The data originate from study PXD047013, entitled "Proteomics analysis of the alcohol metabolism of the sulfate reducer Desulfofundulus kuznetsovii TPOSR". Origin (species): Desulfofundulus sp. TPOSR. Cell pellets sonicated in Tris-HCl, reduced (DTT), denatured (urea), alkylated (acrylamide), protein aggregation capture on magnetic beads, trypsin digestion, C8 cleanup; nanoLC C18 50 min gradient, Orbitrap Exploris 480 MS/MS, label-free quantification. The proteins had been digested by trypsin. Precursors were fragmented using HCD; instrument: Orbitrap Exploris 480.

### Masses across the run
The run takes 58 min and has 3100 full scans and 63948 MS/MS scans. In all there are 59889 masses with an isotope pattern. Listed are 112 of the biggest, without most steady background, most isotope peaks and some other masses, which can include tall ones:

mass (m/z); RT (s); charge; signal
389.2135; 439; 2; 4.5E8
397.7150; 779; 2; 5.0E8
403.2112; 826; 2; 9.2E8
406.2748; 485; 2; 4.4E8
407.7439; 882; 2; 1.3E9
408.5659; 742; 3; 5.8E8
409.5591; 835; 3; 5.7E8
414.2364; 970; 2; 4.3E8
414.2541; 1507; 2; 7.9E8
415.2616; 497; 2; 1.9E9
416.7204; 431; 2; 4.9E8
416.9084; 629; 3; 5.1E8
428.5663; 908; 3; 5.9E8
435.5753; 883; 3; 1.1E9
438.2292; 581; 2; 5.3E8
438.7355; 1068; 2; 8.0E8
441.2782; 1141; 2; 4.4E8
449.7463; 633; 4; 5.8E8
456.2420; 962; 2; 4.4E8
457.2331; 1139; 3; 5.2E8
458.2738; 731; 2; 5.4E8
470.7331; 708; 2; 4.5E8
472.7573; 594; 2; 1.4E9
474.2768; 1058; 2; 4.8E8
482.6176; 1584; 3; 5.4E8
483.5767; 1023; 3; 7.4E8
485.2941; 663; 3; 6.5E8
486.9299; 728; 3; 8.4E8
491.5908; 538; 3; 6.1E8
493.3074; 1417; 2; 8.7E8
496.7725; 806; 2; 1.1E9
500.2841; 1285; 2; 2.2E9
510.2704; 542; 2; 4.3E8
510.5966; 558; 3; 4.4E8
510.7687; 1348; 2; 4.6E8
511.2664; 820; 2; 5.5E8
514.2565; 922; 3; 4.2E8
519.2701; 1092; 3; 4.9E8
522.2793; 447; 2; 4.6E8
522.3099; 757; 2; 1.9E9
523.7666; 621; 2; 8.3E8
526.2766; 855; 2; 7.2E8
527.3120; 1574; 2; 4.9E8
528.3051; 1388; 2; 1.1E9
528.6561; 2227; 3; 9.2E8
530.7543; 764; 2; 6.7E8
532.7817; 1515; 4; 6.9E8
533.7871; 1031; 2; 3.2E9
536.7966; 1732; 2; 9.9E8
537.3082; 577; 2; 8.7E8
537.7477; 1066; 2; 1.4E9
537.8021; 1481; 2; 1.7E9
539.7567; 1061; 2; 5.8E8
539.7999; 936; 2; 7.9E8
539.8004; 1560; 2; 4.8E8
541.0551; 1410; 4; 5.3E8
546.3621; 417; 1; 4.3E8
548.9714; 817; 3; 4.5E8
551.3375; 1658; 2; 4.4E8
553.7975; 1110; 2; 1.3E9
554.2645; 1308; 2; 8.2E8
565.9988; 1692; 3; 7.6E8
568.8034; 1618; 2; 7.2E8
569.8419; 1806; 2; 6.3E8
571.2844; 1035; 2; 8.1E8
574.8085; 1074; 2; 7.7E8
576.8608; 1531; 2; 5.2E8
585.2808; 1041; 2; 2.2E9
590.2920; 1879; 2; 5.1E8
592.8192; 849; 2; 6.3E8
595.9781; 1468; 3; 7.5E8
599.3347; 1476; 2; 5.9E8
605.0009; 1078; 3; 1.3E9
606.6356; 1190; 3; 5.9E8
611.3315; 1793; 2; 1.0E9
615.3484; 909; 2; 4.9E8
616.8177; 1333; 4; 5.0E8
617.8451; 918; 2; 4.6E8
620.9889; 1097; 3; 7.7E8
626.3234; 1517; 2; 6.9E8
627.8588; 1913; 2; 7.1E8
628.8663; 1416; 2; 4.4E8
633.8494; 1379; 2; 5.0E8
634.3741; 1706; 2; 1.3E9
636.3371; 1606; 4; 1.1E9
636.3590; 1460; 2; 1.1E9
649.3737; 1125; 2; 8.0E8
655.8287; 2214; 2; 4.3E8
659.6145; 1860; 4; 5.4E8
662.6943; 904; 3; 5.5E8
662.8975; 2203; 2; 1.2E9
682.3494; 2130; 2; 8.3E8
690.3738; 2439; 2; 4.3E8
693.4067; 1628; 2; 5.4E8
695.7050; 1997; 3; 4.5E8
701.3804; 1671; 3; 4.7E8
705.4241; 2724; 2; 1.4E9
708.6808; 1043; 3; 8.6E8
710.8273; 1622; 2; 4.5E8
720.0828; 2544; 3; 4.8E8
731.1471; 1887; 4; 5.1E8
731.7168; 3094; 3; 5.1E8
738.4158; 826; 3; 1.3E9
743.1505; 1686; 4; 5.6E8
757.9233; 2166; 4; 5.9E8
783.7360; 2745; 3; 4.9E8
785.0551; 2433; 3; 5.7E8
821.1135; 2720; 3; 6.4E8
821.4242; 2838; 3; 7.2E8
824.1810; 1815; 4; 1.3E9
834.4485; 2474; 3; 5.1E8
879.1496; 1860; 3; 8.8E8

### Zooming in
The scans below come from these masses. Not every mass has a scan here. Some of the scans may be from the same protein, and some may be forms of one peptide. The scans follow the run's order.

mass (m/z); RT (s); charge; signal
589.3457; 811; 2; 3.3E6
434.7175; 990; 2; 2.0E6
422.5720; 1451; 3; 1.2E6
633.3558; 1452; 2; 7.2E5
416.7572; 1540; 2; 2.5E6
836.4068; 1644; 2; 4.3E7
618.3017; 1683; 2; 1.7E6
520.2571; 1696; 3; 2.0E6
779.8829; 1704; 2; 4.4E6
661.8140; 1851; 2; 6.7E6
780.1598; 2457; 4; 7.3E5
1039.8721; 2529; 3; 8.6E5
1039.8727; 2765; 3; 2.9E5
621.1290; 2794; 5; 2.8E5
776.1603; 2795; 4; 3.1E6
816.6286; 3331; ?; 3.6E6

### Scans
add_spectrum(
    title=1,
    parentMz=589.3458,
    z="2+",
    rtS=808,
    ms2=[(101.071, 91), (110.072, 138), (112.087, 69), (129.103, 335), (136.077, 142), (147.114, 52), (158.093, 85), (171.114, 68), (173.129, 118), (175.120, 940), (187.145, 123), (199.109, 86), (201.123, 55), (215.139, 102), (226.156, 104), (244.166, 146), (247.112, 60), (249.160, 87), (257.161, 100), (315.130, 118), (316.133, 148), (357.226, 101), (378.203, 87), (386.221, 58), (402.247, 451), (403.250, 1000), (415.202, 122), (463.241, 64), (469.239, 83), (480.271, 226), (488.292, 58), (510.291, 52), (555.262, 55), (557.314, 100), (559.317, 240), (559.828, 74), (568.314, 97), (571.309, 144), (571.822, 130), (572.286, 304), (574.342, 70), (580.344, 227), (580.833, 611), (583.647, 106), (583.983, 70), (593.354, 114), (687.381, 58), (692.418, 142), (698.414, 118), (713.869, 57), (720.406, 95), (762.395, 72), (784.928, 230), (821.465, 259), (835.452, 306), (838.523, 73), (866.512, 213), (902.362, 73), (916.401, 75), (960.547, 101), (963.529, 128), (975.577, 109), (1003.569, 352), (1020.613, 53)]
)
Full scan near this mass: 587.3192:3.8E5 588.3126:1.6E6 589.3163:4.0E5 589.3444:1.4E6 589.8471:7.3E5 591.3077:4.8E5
Explained peaks:
y1+ +R	175.120
y4+ +PAH	480.271
y5+ +L	593.354
y6+ +V	692.418
y7+ +E	821.465
b2+ +SL	201.123
b3+ +R	357.226
b6+ +EVL	698.414
b8+ +PA	866.512
b9+ +H	1003.569
y1-NH3+	158.093
y4-NH3+	463.241
y8-NH3+	960.547
b4-NH3+	469.239
b5-NH3+	568.314
a2+	173.129
a9+	975.577
precursor-H2O++	580.344
precursor-NH3++	580.833
Imm-H	110.072
Imm-R-NH3	112.087
Top candidate: SLREVLPAHR
ID confidence: secure, 99%
Alternative assignments: -
Source protein: 2-oxoglutarate ferredoxin oxidoreductase subunit gamma (SAMN02745219_02232, A0A1M6I7J1, Desulfofundulus thermosubterraneus)

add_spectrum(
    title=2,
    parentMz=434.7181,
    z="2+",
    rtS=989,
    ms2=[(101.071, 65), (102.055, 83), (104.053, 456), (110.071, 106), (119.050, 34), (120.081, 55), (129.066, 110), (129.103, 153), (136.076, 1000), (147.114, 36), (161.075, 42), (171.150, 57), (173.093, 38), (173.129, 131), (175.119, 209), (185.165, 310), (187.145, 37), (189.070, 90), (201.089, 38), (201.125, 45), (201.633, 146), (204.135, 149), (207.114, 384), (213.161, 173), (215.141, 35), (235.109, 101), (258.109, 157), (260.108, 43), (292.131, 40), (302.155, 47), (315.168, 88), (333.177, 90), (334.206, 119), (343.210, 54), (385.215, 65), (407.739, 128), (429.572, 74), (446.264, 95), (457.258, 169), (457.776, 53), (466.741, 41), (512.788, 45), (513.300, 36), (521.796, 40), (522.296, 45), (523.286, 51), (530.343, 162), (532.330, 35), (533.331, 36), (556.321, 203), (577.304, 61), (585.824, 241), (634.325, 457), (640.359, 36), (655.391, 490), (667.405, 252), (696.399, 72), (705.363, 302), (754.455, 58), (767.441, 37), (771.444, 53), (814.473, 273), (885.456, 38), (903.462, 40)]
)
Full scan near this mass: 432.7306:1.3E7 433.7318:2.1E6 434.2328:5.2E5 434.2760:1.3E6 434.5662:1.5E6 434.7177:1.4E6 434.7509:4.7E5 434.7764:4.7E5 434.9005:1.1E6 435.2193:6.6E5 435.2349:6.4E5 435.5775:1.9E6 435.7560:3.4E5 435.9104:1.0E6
Explained peaks:
y1+ +K	147.114
y2+ +G	204.135
y3+ +E	333.177
y4+ +L	446.264
y5+ +M	577.304
y6+ +G	634.325
y7+ +A	705.363
b2+ +YA	235.109
b3+ +G	292.131
y1-H2O+	129.103
y3-H2O+	315.168
a2+	207.114
int. AGM	260.108
int. GML	302.155
Imm-E	102.055
Imm-M	104.053
Imm-Y	136.076
Top candidate: YAGMLEGK
ID confidence: secure, 99%
Alternative assignments: -
Source protein: 2-oxoglutarate ferredoxin oxidoreductase subunit gamma (SAMN02745219_02232, A0A1M6I7J1, Desulfofundulus thermosubterraneus)

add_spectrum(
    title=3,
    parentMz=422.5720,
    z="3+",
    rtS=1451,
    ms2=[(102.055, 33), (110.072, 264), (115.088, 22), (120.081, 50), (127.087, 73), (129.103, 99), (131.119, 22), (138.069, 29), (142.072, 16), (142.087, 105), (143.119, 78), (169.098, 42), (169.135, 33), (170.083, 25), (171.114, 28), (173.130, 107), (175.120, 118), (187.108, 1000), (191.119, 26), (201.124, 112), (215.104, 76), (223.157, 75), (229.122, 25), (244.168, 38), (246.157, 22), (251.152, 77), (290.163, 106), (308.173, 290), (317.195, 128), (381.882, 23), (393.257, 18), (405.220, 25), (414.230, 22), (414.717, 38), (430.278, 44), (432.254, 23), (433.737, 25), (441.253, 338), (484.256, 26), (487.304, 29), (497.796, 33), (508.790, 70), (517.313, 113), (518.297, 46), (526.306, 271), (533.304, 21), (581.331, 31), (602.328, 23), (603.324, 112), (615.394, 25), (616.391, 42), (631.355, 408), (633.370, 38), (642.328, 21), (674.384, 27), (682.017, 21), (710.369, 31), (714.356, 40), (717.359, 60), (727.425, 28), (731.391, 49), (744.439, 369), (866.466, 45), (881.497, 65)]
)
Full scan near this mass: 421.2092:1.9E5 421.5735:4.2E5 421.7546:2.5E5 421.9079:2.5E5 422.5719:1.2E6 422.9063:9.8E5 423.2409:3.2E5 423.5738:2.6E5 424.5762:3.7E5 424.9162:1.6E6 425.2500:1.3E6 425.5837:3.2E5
Explained peaks:
y1+ +R	175.120
y2+ +A	246.157
y3+ +A	317.195
y4+ +L	430.278
y5+ +S	517.313
y6+ +N	631.355
y7+ +I	744.439
y8+ +H	881.497
y8++	441.253
y9++ +L	497.796
y10++ +G	526.306
b2+ +DV	215.104
b7-H2O+	731.391
a2+	187.108
int. GL-CO	143.119
int. GL	171.114
int. SL-CO	173.130
int. SL	201.124
int. LH-CO	223.157
int. LH	251.152
int. GLH	308.173
Imm-H	110.072
Top candidate: DVGLHINSLAAR
ID confidence: secure, 99%
Alternative assignments: -
Source protein: L-glutamate gamma-semialdehyde dehydrogenase (SAMN02745219_00105, A0A1M6AD27, Desulfofundulus thermosubterraneus)

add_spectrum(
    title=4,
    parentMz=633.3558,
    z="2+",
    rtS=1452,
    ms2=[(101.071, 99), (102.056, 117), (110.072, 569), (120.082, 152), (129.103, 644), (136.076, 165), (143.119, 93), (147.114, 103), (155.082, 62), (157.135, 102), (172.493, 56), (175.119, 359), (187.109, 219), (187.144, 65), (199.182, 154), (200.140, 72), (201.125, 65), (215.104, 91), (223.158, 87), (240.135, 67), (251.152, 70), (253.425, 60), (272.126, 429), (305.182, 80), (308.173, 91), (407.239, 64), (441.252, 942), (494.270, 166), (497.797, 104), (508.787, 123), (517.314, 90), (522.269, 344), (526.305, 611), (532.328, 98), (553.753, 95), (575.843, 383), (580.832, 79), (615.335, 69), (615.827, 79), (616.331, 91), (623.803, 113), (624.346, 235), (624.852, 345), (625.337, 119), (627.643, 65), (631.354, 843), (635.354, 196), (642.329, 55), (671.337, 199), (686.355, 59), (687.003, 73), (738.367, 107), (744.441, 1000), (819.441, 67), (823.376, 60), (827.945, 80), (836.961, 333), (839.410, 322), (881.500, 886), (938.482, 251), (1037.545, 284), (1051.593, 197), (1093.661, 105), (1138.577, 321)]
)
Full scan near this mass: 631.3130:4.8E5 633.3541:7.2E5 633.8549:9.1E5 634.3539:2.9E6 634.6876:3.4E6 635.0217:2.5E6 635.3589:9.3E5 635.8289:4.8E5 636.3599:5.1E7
The same neutral mass as scan 3, in a different charge state and at about the same time. Shared peaks include that scan's y1+, y5+, y6+, y7+, y8+, y8++, y9++ and y10++.
Explained peaks:
y1+ +R	175.119
y5+	517.314
y6+ +N	631.354
y7+ +I	744.441
y8+ +H	881.500
y8++	441.252
y9++ +L	497.797
y10+ +G	1051.593
y10++	526.305
y11++ +V	575.843
b2+ +DV	215.104
b3+ +G	272.126
b5+ +LH	522.269
b6+ +I	635.354
a2+	187.109
precursor-H2O++	624.346
int. SL	201.125
int. LH-CO	223.158
int. LH	251.152
int. GLH	308.173
int. VGLH	407.239
Imm-H	110.072
precursor-H2O++ M+1	624.852
Top candidate: DVGLHINSLAAR
ID confidence: secure, 99%
Alternative assignments: -
Source protein: L-glutamate gamma-semialdehyde dehydrogenase (SAMN02745219_00105, A0A1M6AD27, Desulfofundulus thermosubterraneus)
Another precursor seems to contribute: KTVVTGVEMFR, 2+, precursor 633.85. Ions: y6+ 738.367, y7+ 839.410, y8+ 938.482, y9+ 1037.545

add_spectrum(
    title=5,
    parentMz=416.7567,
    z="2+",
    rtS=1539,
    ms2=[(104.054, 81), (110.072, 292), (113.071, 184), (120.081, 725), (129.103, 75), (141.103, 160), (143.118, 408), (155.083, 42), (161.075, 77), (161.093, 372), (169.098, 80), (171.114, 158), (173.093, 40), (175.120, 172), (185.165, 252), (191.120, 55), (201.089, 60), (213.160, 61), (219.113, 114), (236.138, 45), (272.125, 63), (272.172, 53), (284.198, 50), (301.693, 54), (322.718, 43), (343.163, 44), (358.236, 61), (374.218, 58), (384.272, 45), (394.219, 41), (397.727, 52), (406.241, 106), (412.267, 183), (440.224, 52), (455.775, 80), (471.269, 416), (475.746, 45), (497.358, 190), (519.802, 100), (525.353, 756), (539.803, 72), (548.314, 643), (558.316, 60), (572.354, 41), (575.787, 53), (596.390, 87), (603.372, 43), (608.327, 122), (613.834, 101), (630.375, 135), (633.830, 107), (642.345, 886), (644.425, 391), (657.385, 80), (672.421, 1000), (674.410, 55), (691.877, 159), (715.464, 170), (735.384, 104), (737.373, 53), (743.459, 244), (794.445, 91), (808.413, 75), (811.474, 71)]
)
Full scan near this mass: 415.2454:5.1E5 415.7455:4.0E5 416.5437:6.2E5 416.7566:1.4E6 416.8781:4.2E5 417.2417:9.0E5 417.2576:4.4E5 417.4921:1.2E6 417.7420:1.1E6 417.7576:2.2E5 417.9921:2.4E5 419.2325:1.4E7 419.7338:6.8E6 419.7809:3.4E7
Explained peaks:
y2+ +AA	161.093
b4+	412.267
b5+ +I	525.353
b6+ +F	672.421
b7+ +A	743.459
a4+	384.272
a5+	497.358
a6+	644.425
a7+	715.464
Imm-F	120.081
Top candidate: GRVVIFAA
ID confidence: probable, 95%
Alternative assignments: -
Source protein: Uridylate kinase (pyrH, A0A1M6B361, Desulfofundulus thermosubterraneus)

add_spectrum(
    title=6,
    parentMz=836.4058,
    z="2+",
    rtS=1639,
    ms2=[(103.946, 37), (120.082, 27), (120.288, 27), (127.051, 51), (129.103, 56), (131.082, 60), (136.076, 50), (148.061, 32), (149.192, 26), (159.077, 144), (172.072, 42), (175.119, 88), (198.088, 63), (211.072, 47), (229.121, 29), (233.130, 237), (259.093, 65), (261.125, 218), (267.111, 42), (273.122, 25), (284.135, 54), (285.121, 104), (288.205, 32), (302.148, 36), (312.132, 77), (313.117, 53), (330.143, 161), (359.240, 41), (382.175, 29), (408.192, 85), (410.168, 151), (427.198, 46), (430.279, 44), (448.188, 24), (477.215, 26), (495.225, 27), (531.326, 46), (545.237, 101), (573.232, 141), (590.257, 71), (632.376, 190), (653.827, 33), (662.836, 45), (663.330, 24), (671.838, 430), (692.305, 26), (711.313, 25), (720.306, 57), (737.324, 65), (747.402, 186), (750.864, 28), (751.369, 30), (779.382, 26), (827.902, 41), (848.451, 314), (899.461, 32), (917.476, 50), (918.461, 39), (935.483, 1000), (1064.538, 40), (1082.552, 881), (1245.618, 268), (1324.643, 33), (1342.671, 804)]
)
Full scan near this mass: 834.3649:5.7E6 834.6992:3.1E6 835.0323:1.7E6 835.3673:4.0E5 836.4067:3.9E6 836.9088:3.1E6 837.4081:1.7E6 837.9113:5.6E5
Explained peaks:
y1+ +R	175.119
y2+ +L	288.205
y3+ +A	359.240
y4+ +A	430.279
y5+ +T	531.326
y6+ +T	632.376
y7+ +D	747.402
y8+ +T	848.451
y9+ +S	935.483
y10+ +F	1082.552
y11+ +Y	1245.618
y12+ +P	1342.671
y12++	671.838
b2+ +GT	159.077
b4+ +GN	330.143
b5+ +P	427.198
b6+ +Y	590.257
b7+ +F	737.324
y9-H2O+	917.476
y9-NH3+	918.461
y10-H2O+	1064.538
y12-H2O++	662.836
y12-NH3++	663.330
b3-H2O+	198.088
b4-H2O+	312.132
b4-NH3+	313.117
b5-NH3+	410.168
b6-NH3+	573.232
b7-NH3+	720.306
a2+	131.082
a4+	302.148
int. GN	172.072
int. PY-CO	233.130
int. PY	261.125
int. TGN	273.122
int. PYF	408.192
int. PYFS	495.225
Imm-F	120.082
Imm-Y	136.076
Top candidate: GTGNPYFSTDTTAALR
ID confidence: secure, 99%
Alternative assignments: -
Source protein: Uridylate kinase (pyrH, A0A1M6B361, Desulfofundulus thermosubterraneus)

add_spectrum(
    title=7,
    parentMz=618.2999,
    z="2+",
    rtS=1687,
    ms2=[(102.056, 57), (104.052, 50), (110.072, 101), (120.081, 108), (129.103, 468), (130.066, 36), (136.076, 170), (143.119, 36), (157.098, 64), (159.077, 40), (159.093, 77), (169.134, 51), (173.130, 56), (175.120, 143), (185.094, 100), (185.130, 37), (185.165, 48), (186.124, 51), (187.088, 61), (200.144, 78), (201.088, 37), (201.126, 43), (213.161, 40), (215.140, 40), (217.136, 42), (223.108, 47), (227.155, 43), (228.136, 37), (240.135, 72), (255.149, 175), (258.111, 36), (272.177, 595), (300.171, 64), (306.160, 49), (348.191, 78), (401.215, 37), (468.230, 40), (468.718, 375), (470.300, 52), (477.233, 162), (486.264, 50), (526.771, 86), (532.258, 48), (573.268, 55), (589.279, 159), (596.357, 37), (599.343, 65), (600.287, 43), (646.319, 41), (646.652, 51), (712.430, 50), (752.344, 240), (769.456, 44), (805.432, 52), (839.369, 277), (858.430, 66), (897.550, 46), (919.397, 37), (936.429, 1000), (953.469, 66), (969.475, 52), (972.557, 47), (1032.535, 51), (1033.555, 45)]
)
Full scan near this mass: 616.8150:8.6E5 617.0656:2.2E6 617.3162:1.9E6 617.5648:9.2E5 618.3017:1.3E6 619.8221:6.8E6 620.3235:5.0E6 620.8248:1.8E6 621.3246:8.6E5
Explained peaks:
y1+ +R	175.120
y2+ +M	306.160
y4+ +PE	532.258
y5+ +G	589.279
y6+ +Y	752.344
y7+ +S	839.369
y8+ +P	936.429
y8++	468.718
b2+ +WI	300.171
y8-NH3+	919.397
a2+	272.177
int. PS-CO	157.098
int. PS	185.094
Imm-E	102.056
Imm-M	104.052
Imm-Y	136.076
Imm-W	159.093
Top candidate: WIPSYGPEMR
ID confidence: secure, 99%
Alternative assignments: -
Source protein: 2-oxoglutarate ferredoxin oxidoreductase subunit gamma (SAMN02745219_02232, A0A1M6I7J1, Desulfofundulus thermosubterraneus)

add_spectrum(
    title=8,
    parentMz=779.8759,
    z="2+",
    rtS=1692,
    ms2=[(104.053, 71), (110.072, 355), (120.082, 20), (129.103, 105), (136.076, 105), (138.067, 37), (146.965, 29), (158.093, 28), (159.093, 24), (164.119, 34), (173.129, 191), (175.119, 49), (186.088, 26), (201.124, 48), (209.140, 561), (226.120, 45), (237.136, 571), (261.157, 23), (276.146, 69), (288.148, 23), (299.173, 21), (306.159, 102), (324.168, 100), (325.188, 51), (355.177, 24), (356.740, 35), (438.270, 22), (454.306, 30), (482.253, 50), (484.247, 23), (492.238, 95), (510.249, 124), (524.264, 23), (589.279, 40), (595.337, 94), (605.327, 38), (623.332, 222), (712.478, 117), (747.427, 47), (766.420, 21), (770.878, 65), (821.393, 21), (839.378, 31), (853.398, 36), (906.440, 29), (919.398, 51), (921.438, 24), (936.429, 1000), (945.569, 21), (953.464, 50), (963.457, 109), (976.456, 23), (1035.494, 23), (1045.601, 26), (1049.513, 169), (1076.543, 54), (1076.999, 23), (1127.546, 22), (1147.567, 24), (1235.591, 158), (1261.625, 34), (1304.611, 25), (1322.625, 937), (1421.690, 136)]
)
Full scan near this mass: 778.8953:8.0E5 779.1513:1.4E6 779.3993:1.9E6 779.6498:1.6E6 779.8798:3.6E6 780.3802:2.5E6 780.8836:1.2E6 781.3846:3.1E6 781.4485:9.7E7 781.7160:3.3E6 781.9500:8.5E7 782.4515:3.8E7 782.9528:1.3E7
Compared with scan 7, this peptide measures about 323.15 Da heavier. Shared peaks include that scan's y1+, y2+, y5+, y7+ and y8+. Moved by the same mass: scan 7's b2+ to 623.332 (b5+ here).
Explained peaks:
y1+ +R	175.119
y2+ +M	306.159
y5+ +GPE	589.279
y7+ +SY	839.378
y8+ +P	936.429
y9+ +I	1049.513
y10+ +W	1235.591
y11+ +S	1322.625
y12+ +V	1421.690
b2+ +HV	237.136
b3+ +S	324.168
b4+ +W	510.249
b5+ +I	623.332
y1-NH3+	158.093
y2-H2O+	288.148
y8-NH3+	919.398
y11-H2O+	1304.611
b4-H2O+	492.238
b5-H2O+	605.327
a2+	209.140
a4+	482.253
a5+	595.337
precursor-H2O++	770.878
Imm-M	104.053
Imm-H	110.072
Imm-Y	136.076
Imm-W	159.093
Top candidate: HVSWIPSYGPEMR
ID confidence: probable, 90%
Alternative assignments: -
Source protein: 2-oxoglutarate ferredoxin oxidoreductase subunit gamma (SAMN02745219_02232, A0A1M6I7J1, Desulfofundulus thermosubterraneus)
Another precursor seems to contribute: NALNALGPDNIYER, 2+, precursor 780.40. Ions: b2+ 186.088, b3+ 299.173, y7+ 906.440, y8+ 963.457, y9+ 1076.543, y11+ 1261.625

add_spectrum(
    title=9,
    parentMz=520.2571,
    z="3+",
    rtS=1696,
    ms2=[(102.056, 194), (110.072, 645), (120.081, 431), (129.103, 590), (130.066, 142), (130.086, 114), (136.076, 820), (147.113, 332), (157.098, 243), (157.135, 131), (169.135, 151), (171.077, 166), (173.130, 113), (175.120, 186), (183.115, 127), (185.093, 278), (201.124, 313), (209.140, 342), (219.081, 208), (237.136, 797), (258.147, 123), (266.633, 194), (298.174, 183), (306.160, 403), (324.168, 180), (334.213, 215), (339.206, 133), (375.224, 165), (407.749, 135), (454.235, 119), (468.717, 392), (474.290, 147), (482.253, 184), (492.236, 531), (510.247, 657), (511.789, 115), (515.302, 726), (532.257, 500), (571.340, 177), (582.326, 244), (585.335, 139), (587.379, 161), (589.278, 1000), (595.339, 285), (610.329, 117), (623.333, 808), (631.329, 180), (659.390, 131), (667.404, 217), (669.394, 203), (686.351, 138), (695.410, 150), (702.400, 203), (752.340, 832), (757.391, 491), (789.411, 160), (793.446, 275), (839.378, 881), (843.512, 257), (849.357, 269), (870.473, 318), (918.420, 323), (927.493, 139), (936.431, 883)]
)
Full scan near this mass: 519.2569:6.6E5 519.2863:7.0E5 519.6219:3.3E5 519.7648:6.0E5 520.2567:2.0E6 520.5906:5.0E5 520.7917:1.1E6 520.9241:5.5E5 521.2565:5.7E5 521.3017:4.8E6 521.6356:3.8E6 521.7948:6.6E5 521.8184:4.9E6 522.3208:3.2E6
The same neutral mass as scan 8, in a different charge state and at about the same time. Shared peaks include that scan's b3+, b4+, b5+, y1+, y2+, y5+, y7+ and y8+.
Explained peaks:
y1+ +R	175.120
y2+ +M	306.160
y4+ +PE	532.257
y4++	266.633
y5+ +G	589.278
y6+ +Y	752.340
y7+ +S	839.378
y8+ +P	936.431
y8++	468.717
b2+ +HV	237.136
b3+ +S	324.168
b4+ +W	510.247
b5+ +I	623.333
y8-H2O+	918.420
b4-H2O+	492.236
b7-H2O+	789.411
a2+	209.140
a4+	482.253
a5+	595.339
int. PS-CO	157.098
int. PS	185.093
Imm-E	102.056
Imm-H	110.072
Imm-Y	136.076
Top candidate: HVSWIPSYGPEMR
ID confidence: secure, 99%
Alternative assignments: -
Source protein: 2-oxoglutarate ferredoxin oxidoreductase subunit gamma (SAMN02745219_02232, A0A1M6I7J1, Desulfofundulus thermosubterraneus)

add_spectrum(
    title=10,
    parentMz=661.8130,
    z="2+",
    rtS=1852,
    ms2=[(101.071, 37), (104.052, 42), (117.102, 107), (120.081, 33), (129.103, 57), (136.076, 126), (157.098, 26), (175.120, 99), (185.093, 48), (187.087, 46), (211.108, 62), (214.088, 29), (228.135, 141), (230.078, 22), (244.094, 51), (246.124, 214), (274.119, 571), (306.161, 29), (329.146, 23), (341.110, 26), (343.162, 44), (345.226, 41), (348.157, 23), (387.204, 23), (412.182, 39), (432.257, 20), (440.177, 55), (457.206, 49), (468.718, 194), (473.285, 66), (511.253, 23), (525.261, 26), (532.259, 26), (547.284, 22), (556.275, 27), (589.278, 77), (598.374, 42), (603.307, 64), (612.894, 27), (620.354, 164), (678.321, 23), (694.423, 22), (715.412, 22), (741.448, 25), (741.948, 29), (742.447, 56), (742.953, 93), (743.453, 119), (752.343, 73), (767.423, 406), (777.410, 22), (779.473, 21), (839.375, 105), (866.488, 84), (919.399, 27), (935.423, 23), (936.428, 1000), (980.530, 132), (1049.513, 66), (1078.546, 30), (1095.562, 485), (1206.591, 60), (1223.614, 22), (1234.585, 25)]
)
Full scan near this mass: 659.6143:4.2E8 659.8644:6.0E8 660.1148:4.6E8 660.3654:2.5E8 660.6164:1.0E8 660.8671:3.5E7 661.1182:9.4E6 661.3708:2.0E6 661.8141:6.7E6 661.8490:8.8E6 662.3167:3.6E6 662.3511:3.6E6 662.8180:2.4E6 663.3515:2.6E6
Against scan 7, the neutral mass is about 87.03 Da heavier. Shared peaks include that scan's y1+, y2+, y4+, y5+, y6+, y7+, y8+ and y8++. Shifted by that mass: that scan's b2+ to 387.204 (b3+ here).
Explained peaks:
y1+ +R	175.120
y2+ +M	306.161
y4+ +PE	532.259
y5+ +G	589.278
y6+ +Y	752.343
y7+ +S	839.375
y8+ +P	936.428
y8++	468.718
y9+ +I	1049.513
y9++	525.261
b2+ +SW	274.119
b3+ +I	387.204
y8-NH3+	919.399
a2+	246.124
int. PS-CO	157.098
int. PS	185.093
int. PSY	348.157
Imm-M	104.052
Imm-Y	136.076
Top candidate: SWIPSYGPEMR
ID confidence: probable, 90%
Alternative assignments: -
Source protein: 2-oxoglutarate ferredoxin oxidoreductase subunit gamma (SAMN02745219_02232, A0A1M6I7J1, Desulfofundulus thermosubterraneus)

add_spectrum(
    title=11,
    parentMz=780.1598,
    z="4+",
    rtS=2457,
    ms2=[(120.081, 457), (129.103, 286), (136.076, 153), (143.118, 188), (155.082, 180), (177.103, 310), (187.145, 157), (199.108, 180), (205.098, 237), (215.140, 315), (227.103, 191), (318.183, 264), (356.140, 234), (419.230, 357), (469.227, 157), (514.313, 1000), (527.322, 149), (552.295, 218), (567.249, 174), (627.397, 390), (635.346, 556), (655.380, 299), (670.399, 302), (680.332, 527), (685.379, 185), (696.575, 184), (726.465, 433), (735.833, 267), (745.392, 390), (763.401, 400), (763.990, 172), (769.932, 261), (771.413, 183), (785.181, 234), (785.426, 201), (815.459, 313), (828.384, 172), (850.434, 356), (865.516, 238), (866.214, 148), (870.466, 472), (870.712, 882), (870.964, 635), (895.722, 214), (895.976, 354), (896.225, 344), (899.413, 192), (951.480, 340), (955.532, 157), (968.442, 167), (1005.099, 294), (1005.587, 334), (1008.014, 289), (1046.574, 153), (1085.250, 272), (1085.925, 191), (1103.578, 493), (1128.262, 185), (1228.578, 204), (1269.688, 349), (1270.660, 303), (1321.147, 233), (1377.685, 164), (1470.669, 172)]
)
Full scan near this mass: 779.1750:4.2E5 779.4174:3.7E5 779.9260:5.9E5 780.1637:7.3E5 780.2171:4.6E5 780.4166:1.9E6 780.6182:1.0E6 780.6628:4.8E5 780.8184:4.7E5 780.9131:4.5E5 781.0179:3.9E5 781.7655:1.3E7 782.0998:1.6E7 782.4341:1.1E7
Explained peaks:
y5+	567.249
y6+ +L	680.332
y8+ +AV	850.434
y11+ +PGV	1103.578
y11++	552.295
y16++	815.459
b3+ +MSH	356.140
b4+ +I	469.227
b9+	828.384
b10+ +A	899.413
b13+ +SLE	1228.578
b19++	951.480
b20++ +L	1008.014
y1-H2O+	129.103
b11-H2O+	968.442
Imm-F	120.081
Top candidate: MSHISTGGGASLEFLEGKVLPGVAVLM(ox)DTGK
ID confidence: probable, 90%
Alternative assignments: -
Source protein: Phosphoglycerate kinase (pgk, A0A1M6C497, Desulfofundulus thermosubterraneus)

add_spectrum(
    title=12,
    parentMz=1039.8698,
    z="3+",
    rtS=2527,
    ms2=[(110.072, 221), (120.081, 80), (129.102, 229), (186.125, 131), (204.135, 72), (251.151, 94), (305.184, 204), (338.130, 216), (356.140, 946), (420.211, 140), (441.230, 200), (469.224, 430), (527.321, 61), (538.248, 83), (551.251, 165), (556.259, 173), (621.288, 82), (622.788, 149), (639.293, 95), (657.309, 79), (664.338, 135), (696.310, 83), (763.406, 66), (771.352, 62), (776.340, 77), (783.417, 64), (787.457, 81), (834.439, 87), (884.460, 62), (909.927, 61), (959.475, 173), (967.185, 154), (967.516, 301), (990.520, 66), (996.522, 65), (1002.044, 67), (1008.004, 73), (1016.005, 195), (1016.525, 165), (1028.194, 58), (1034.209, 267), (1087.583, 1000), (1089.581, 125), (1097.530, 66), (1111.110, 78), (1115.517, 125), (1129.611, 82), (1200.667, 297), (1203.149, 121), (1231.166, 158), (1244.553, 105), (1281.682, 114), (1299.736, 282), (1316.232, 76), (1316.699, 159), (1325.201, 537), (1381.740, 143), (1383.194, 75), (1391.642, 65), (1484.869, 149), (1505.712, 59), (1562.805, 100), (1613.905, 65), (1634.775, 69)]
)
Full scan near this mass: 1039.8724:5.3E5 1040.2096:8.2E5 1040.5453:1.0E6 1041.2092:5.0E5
Explained peaks:
y2+ +GK	204.135
y3+ +T	305.184
y4+ +D	420.211
y5+ +M	551.251
y6+ +L	664.338
y7+ +V	763.406
y8+ +A	834.439
y10+ +GV	990.520
y11+ +P	1087.583
y12+ +L	1200.667
y13+ +V	1299.736
y15+ +GK	1484.869
y16+ +E	1613.905
y19++ +EFL	1002.044
b12+	1115.517
b13+ +E	1244.553
b13++	622.788
b14+ +F	1391.642
b14++	696.310
b18++	909.927
b19++ +V	959.475
b20++ +L	1016.005
y1-H2O+	129.102
y2-H2O+	186.125
precursor-NH3+++	1034.209
int. HI	251.151
Imm-H	110.072
Imm-F	120.081
Top candidate: M(ox)SHISTGGGASLEFLEGKVLPGVAVLMDTGK
ID confidence: probable, 90%
Alternative assignments: -
Source protein: Phosphoglycerate kinase (pgk, A0A1M6C497, Desulfofundulus thermosubterraneus)

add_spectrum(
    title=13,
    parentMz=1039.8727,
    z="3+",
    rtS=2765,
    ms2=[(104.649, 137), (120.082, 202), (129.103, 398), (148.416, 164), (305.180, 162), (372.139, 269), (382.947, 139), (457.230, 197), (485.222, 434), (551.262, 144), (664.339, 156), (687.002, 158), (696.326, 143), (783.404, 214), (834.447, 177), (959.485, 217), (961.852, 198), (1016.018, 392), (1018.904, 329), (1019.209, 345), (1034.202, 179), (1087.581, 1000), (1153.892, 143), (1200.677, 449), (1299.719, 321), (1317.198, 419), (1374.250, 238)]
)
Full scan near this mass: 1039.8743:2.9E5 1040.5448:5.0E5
The same precursor as scan 12, but 4 min later. Recurring here: that scan's b20++, y3+, y5+, y6+, y8+, y11+, y12+ and y13+.
Explained peaks:
y3+ +TGK	305.180
y5+ +MD	551.262
y6+ +L	664.339
y8+ +AV	834.447
y11+ +PGV	1087.581
y12+ +L	1200.677
y13+ +V	1299.719
y27++	1317.198
y29+++ +HI	961.852
b3+ +M(ox)SH	372.139
b4+ +I	485.222
b14++	696.326
b19++	959.485
b20++ +L	1016.018
y1-H2O+	129.103
a4+	457.230
precursor-NH3+++	1034.202
Imm-F	120.082
Top candidate: M(ox)SHISTGGGASLEFLEGKVLPGVAVLMDTGK
ID confidence: probable, 90%
Alternative assignments: -
Source protein: Phosphoglycerate kinase (pgk, A0A1M6C497, Desulfofundulus thermosubterraneus)

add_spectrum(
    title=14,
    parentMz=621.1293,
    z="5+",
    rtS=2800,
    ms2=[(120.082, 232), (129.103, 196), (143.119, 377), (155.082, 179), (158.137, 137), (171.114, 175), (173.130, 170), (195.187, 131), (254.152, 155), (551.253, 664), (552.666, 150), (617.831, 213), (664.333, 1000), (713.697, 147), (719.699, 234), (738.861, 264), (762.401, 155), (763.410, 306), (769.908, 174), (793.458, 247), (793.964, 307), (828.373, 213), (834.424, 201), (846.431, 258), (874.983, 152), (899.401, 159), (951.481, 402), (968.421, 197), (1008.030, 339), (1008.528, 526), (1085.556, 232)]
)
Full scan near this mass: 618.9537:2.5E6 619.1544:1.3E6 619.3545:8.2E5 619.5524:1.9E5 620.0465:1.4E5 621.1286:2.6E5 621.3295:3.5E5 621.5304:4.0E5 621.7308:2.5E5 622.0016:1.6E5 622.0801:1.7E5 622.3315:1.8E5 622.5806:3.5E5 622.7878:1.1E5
Against scan 12, this peptide measures about 15.98 Da lighter. Recurring here: that scan's y5+, y6+, y7+ and y8+. Shifted by that mass, divided by the ion's charge: that scan's b19++ to 951.481, b20++ to 1008.030.
Explained peaks:
y5+	551.253
y6+ +L	664.333
y7+ +V	763.410
y8+ +A	834.424
b9+	828.373
b10+ +A	899.401
b19++	951.481
b20++ +L	1008.030
y1-H2O+	129.103
b11-H2O+	968.421
int. VA-CO	143.119
int. PG	155.082
int. VA	171.114
int. PGV	254.152
Imm-F	120.082
b20++ M+1	1008.528
Top candidate: MSHISTGGGASLEFLEGKVLPGVAVLMDTGK
ID confidence: probable, 90%
Alternative assignments: -
Source protein: Phosphoglycerate kinase (pgk, A0A1M6C497, Desulfofundulus thermosubterraneus)

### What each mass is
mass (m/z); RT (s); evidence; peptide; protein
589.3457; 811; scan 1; SLREVLPAHR; 2-oxoglutarate ferredoxin oxidoreductase subunit gamma (A0A1M6I7J1)
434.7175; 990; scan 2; YAGMLEGK; 2-oxoglutarate ferredoxin oxidoreductase subunit gamma (A0A1M6I7J1)
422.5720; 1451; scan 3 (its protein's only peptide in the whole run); DVGLHINSLAAR; L-glutamate gamma-semialdehyde dehydrogenase (A0A1M6AD27) (rests on one peptide)
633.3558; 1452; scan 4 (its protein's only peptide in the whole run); DVGLHINSLAAR; L-glutamate gamma-semialdehyde dehydrogenase (A0A1M6AD27) (rests on one peptide)
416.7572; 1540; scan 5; GRVVIFAA; pyrH
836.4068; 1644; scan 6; GTGNPYFSTDTTAALR; pyrH
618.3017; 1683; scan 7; WIPSYGPEMR; 2-oxoglutarate ferredoxin oxidoreductase subunit gamma (A0A1M6I7J1)
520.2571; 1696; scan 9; HVSWIPSYGPEMR; 2-oxoglutarate ferredoxin oxidoreductase subunit gamma (A0A1M6I7J1)
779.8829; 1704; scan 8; HVSWIPSYGPEMR; 2-oxoglutarate ferredoxin oxidoreductase subunit gamma (A0A1M6I7J1)
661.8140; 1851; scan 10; SWIPSYGPEMR; 2-oxoglutarate ferredoxin oxidoreductase subunit gamma (A0A1M6I7J1)
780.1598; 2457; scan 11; MSHISTGGGASLEFLEGKVLPGVAVLM(ox)DTGK; pgk
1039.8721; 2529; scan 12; M(ox)SHISTGGGASLEFLEGKVLPGVAVLMDTGK; pgk
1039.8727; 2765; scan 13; M(ox)SHISTGGGASLEFLEGKVLPGVAVLMDTGK; pgk
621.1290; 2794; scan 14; MSHISTGGGASLEFLEGKVLPGVAVLMDTGK; pgk
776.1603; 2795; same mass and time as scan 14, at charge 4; MSHISTGGGASLEFLEGKVLPGVAVLMDTGK; pgk
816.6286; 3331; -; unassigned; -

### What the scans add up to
- Scans 1, 2, 7, 8, 9 and 10: 5 peptides of 2-oxoglutarate ferredoxin oxidoreductase subunit gamma (SAMN02745219_02232, A0A1M6I7J1, Desulfofundulus thermosubterraneus). These scans cover residues 24-44 and 150-159 of its 186 residues.
- Scans 5 and 6: 2 peptides of Uridylate kinase (pyrH, A0A1M6B361, Desulfofundulus thermosubterraneus). These scans cover residues 127-150 of its 243 residues.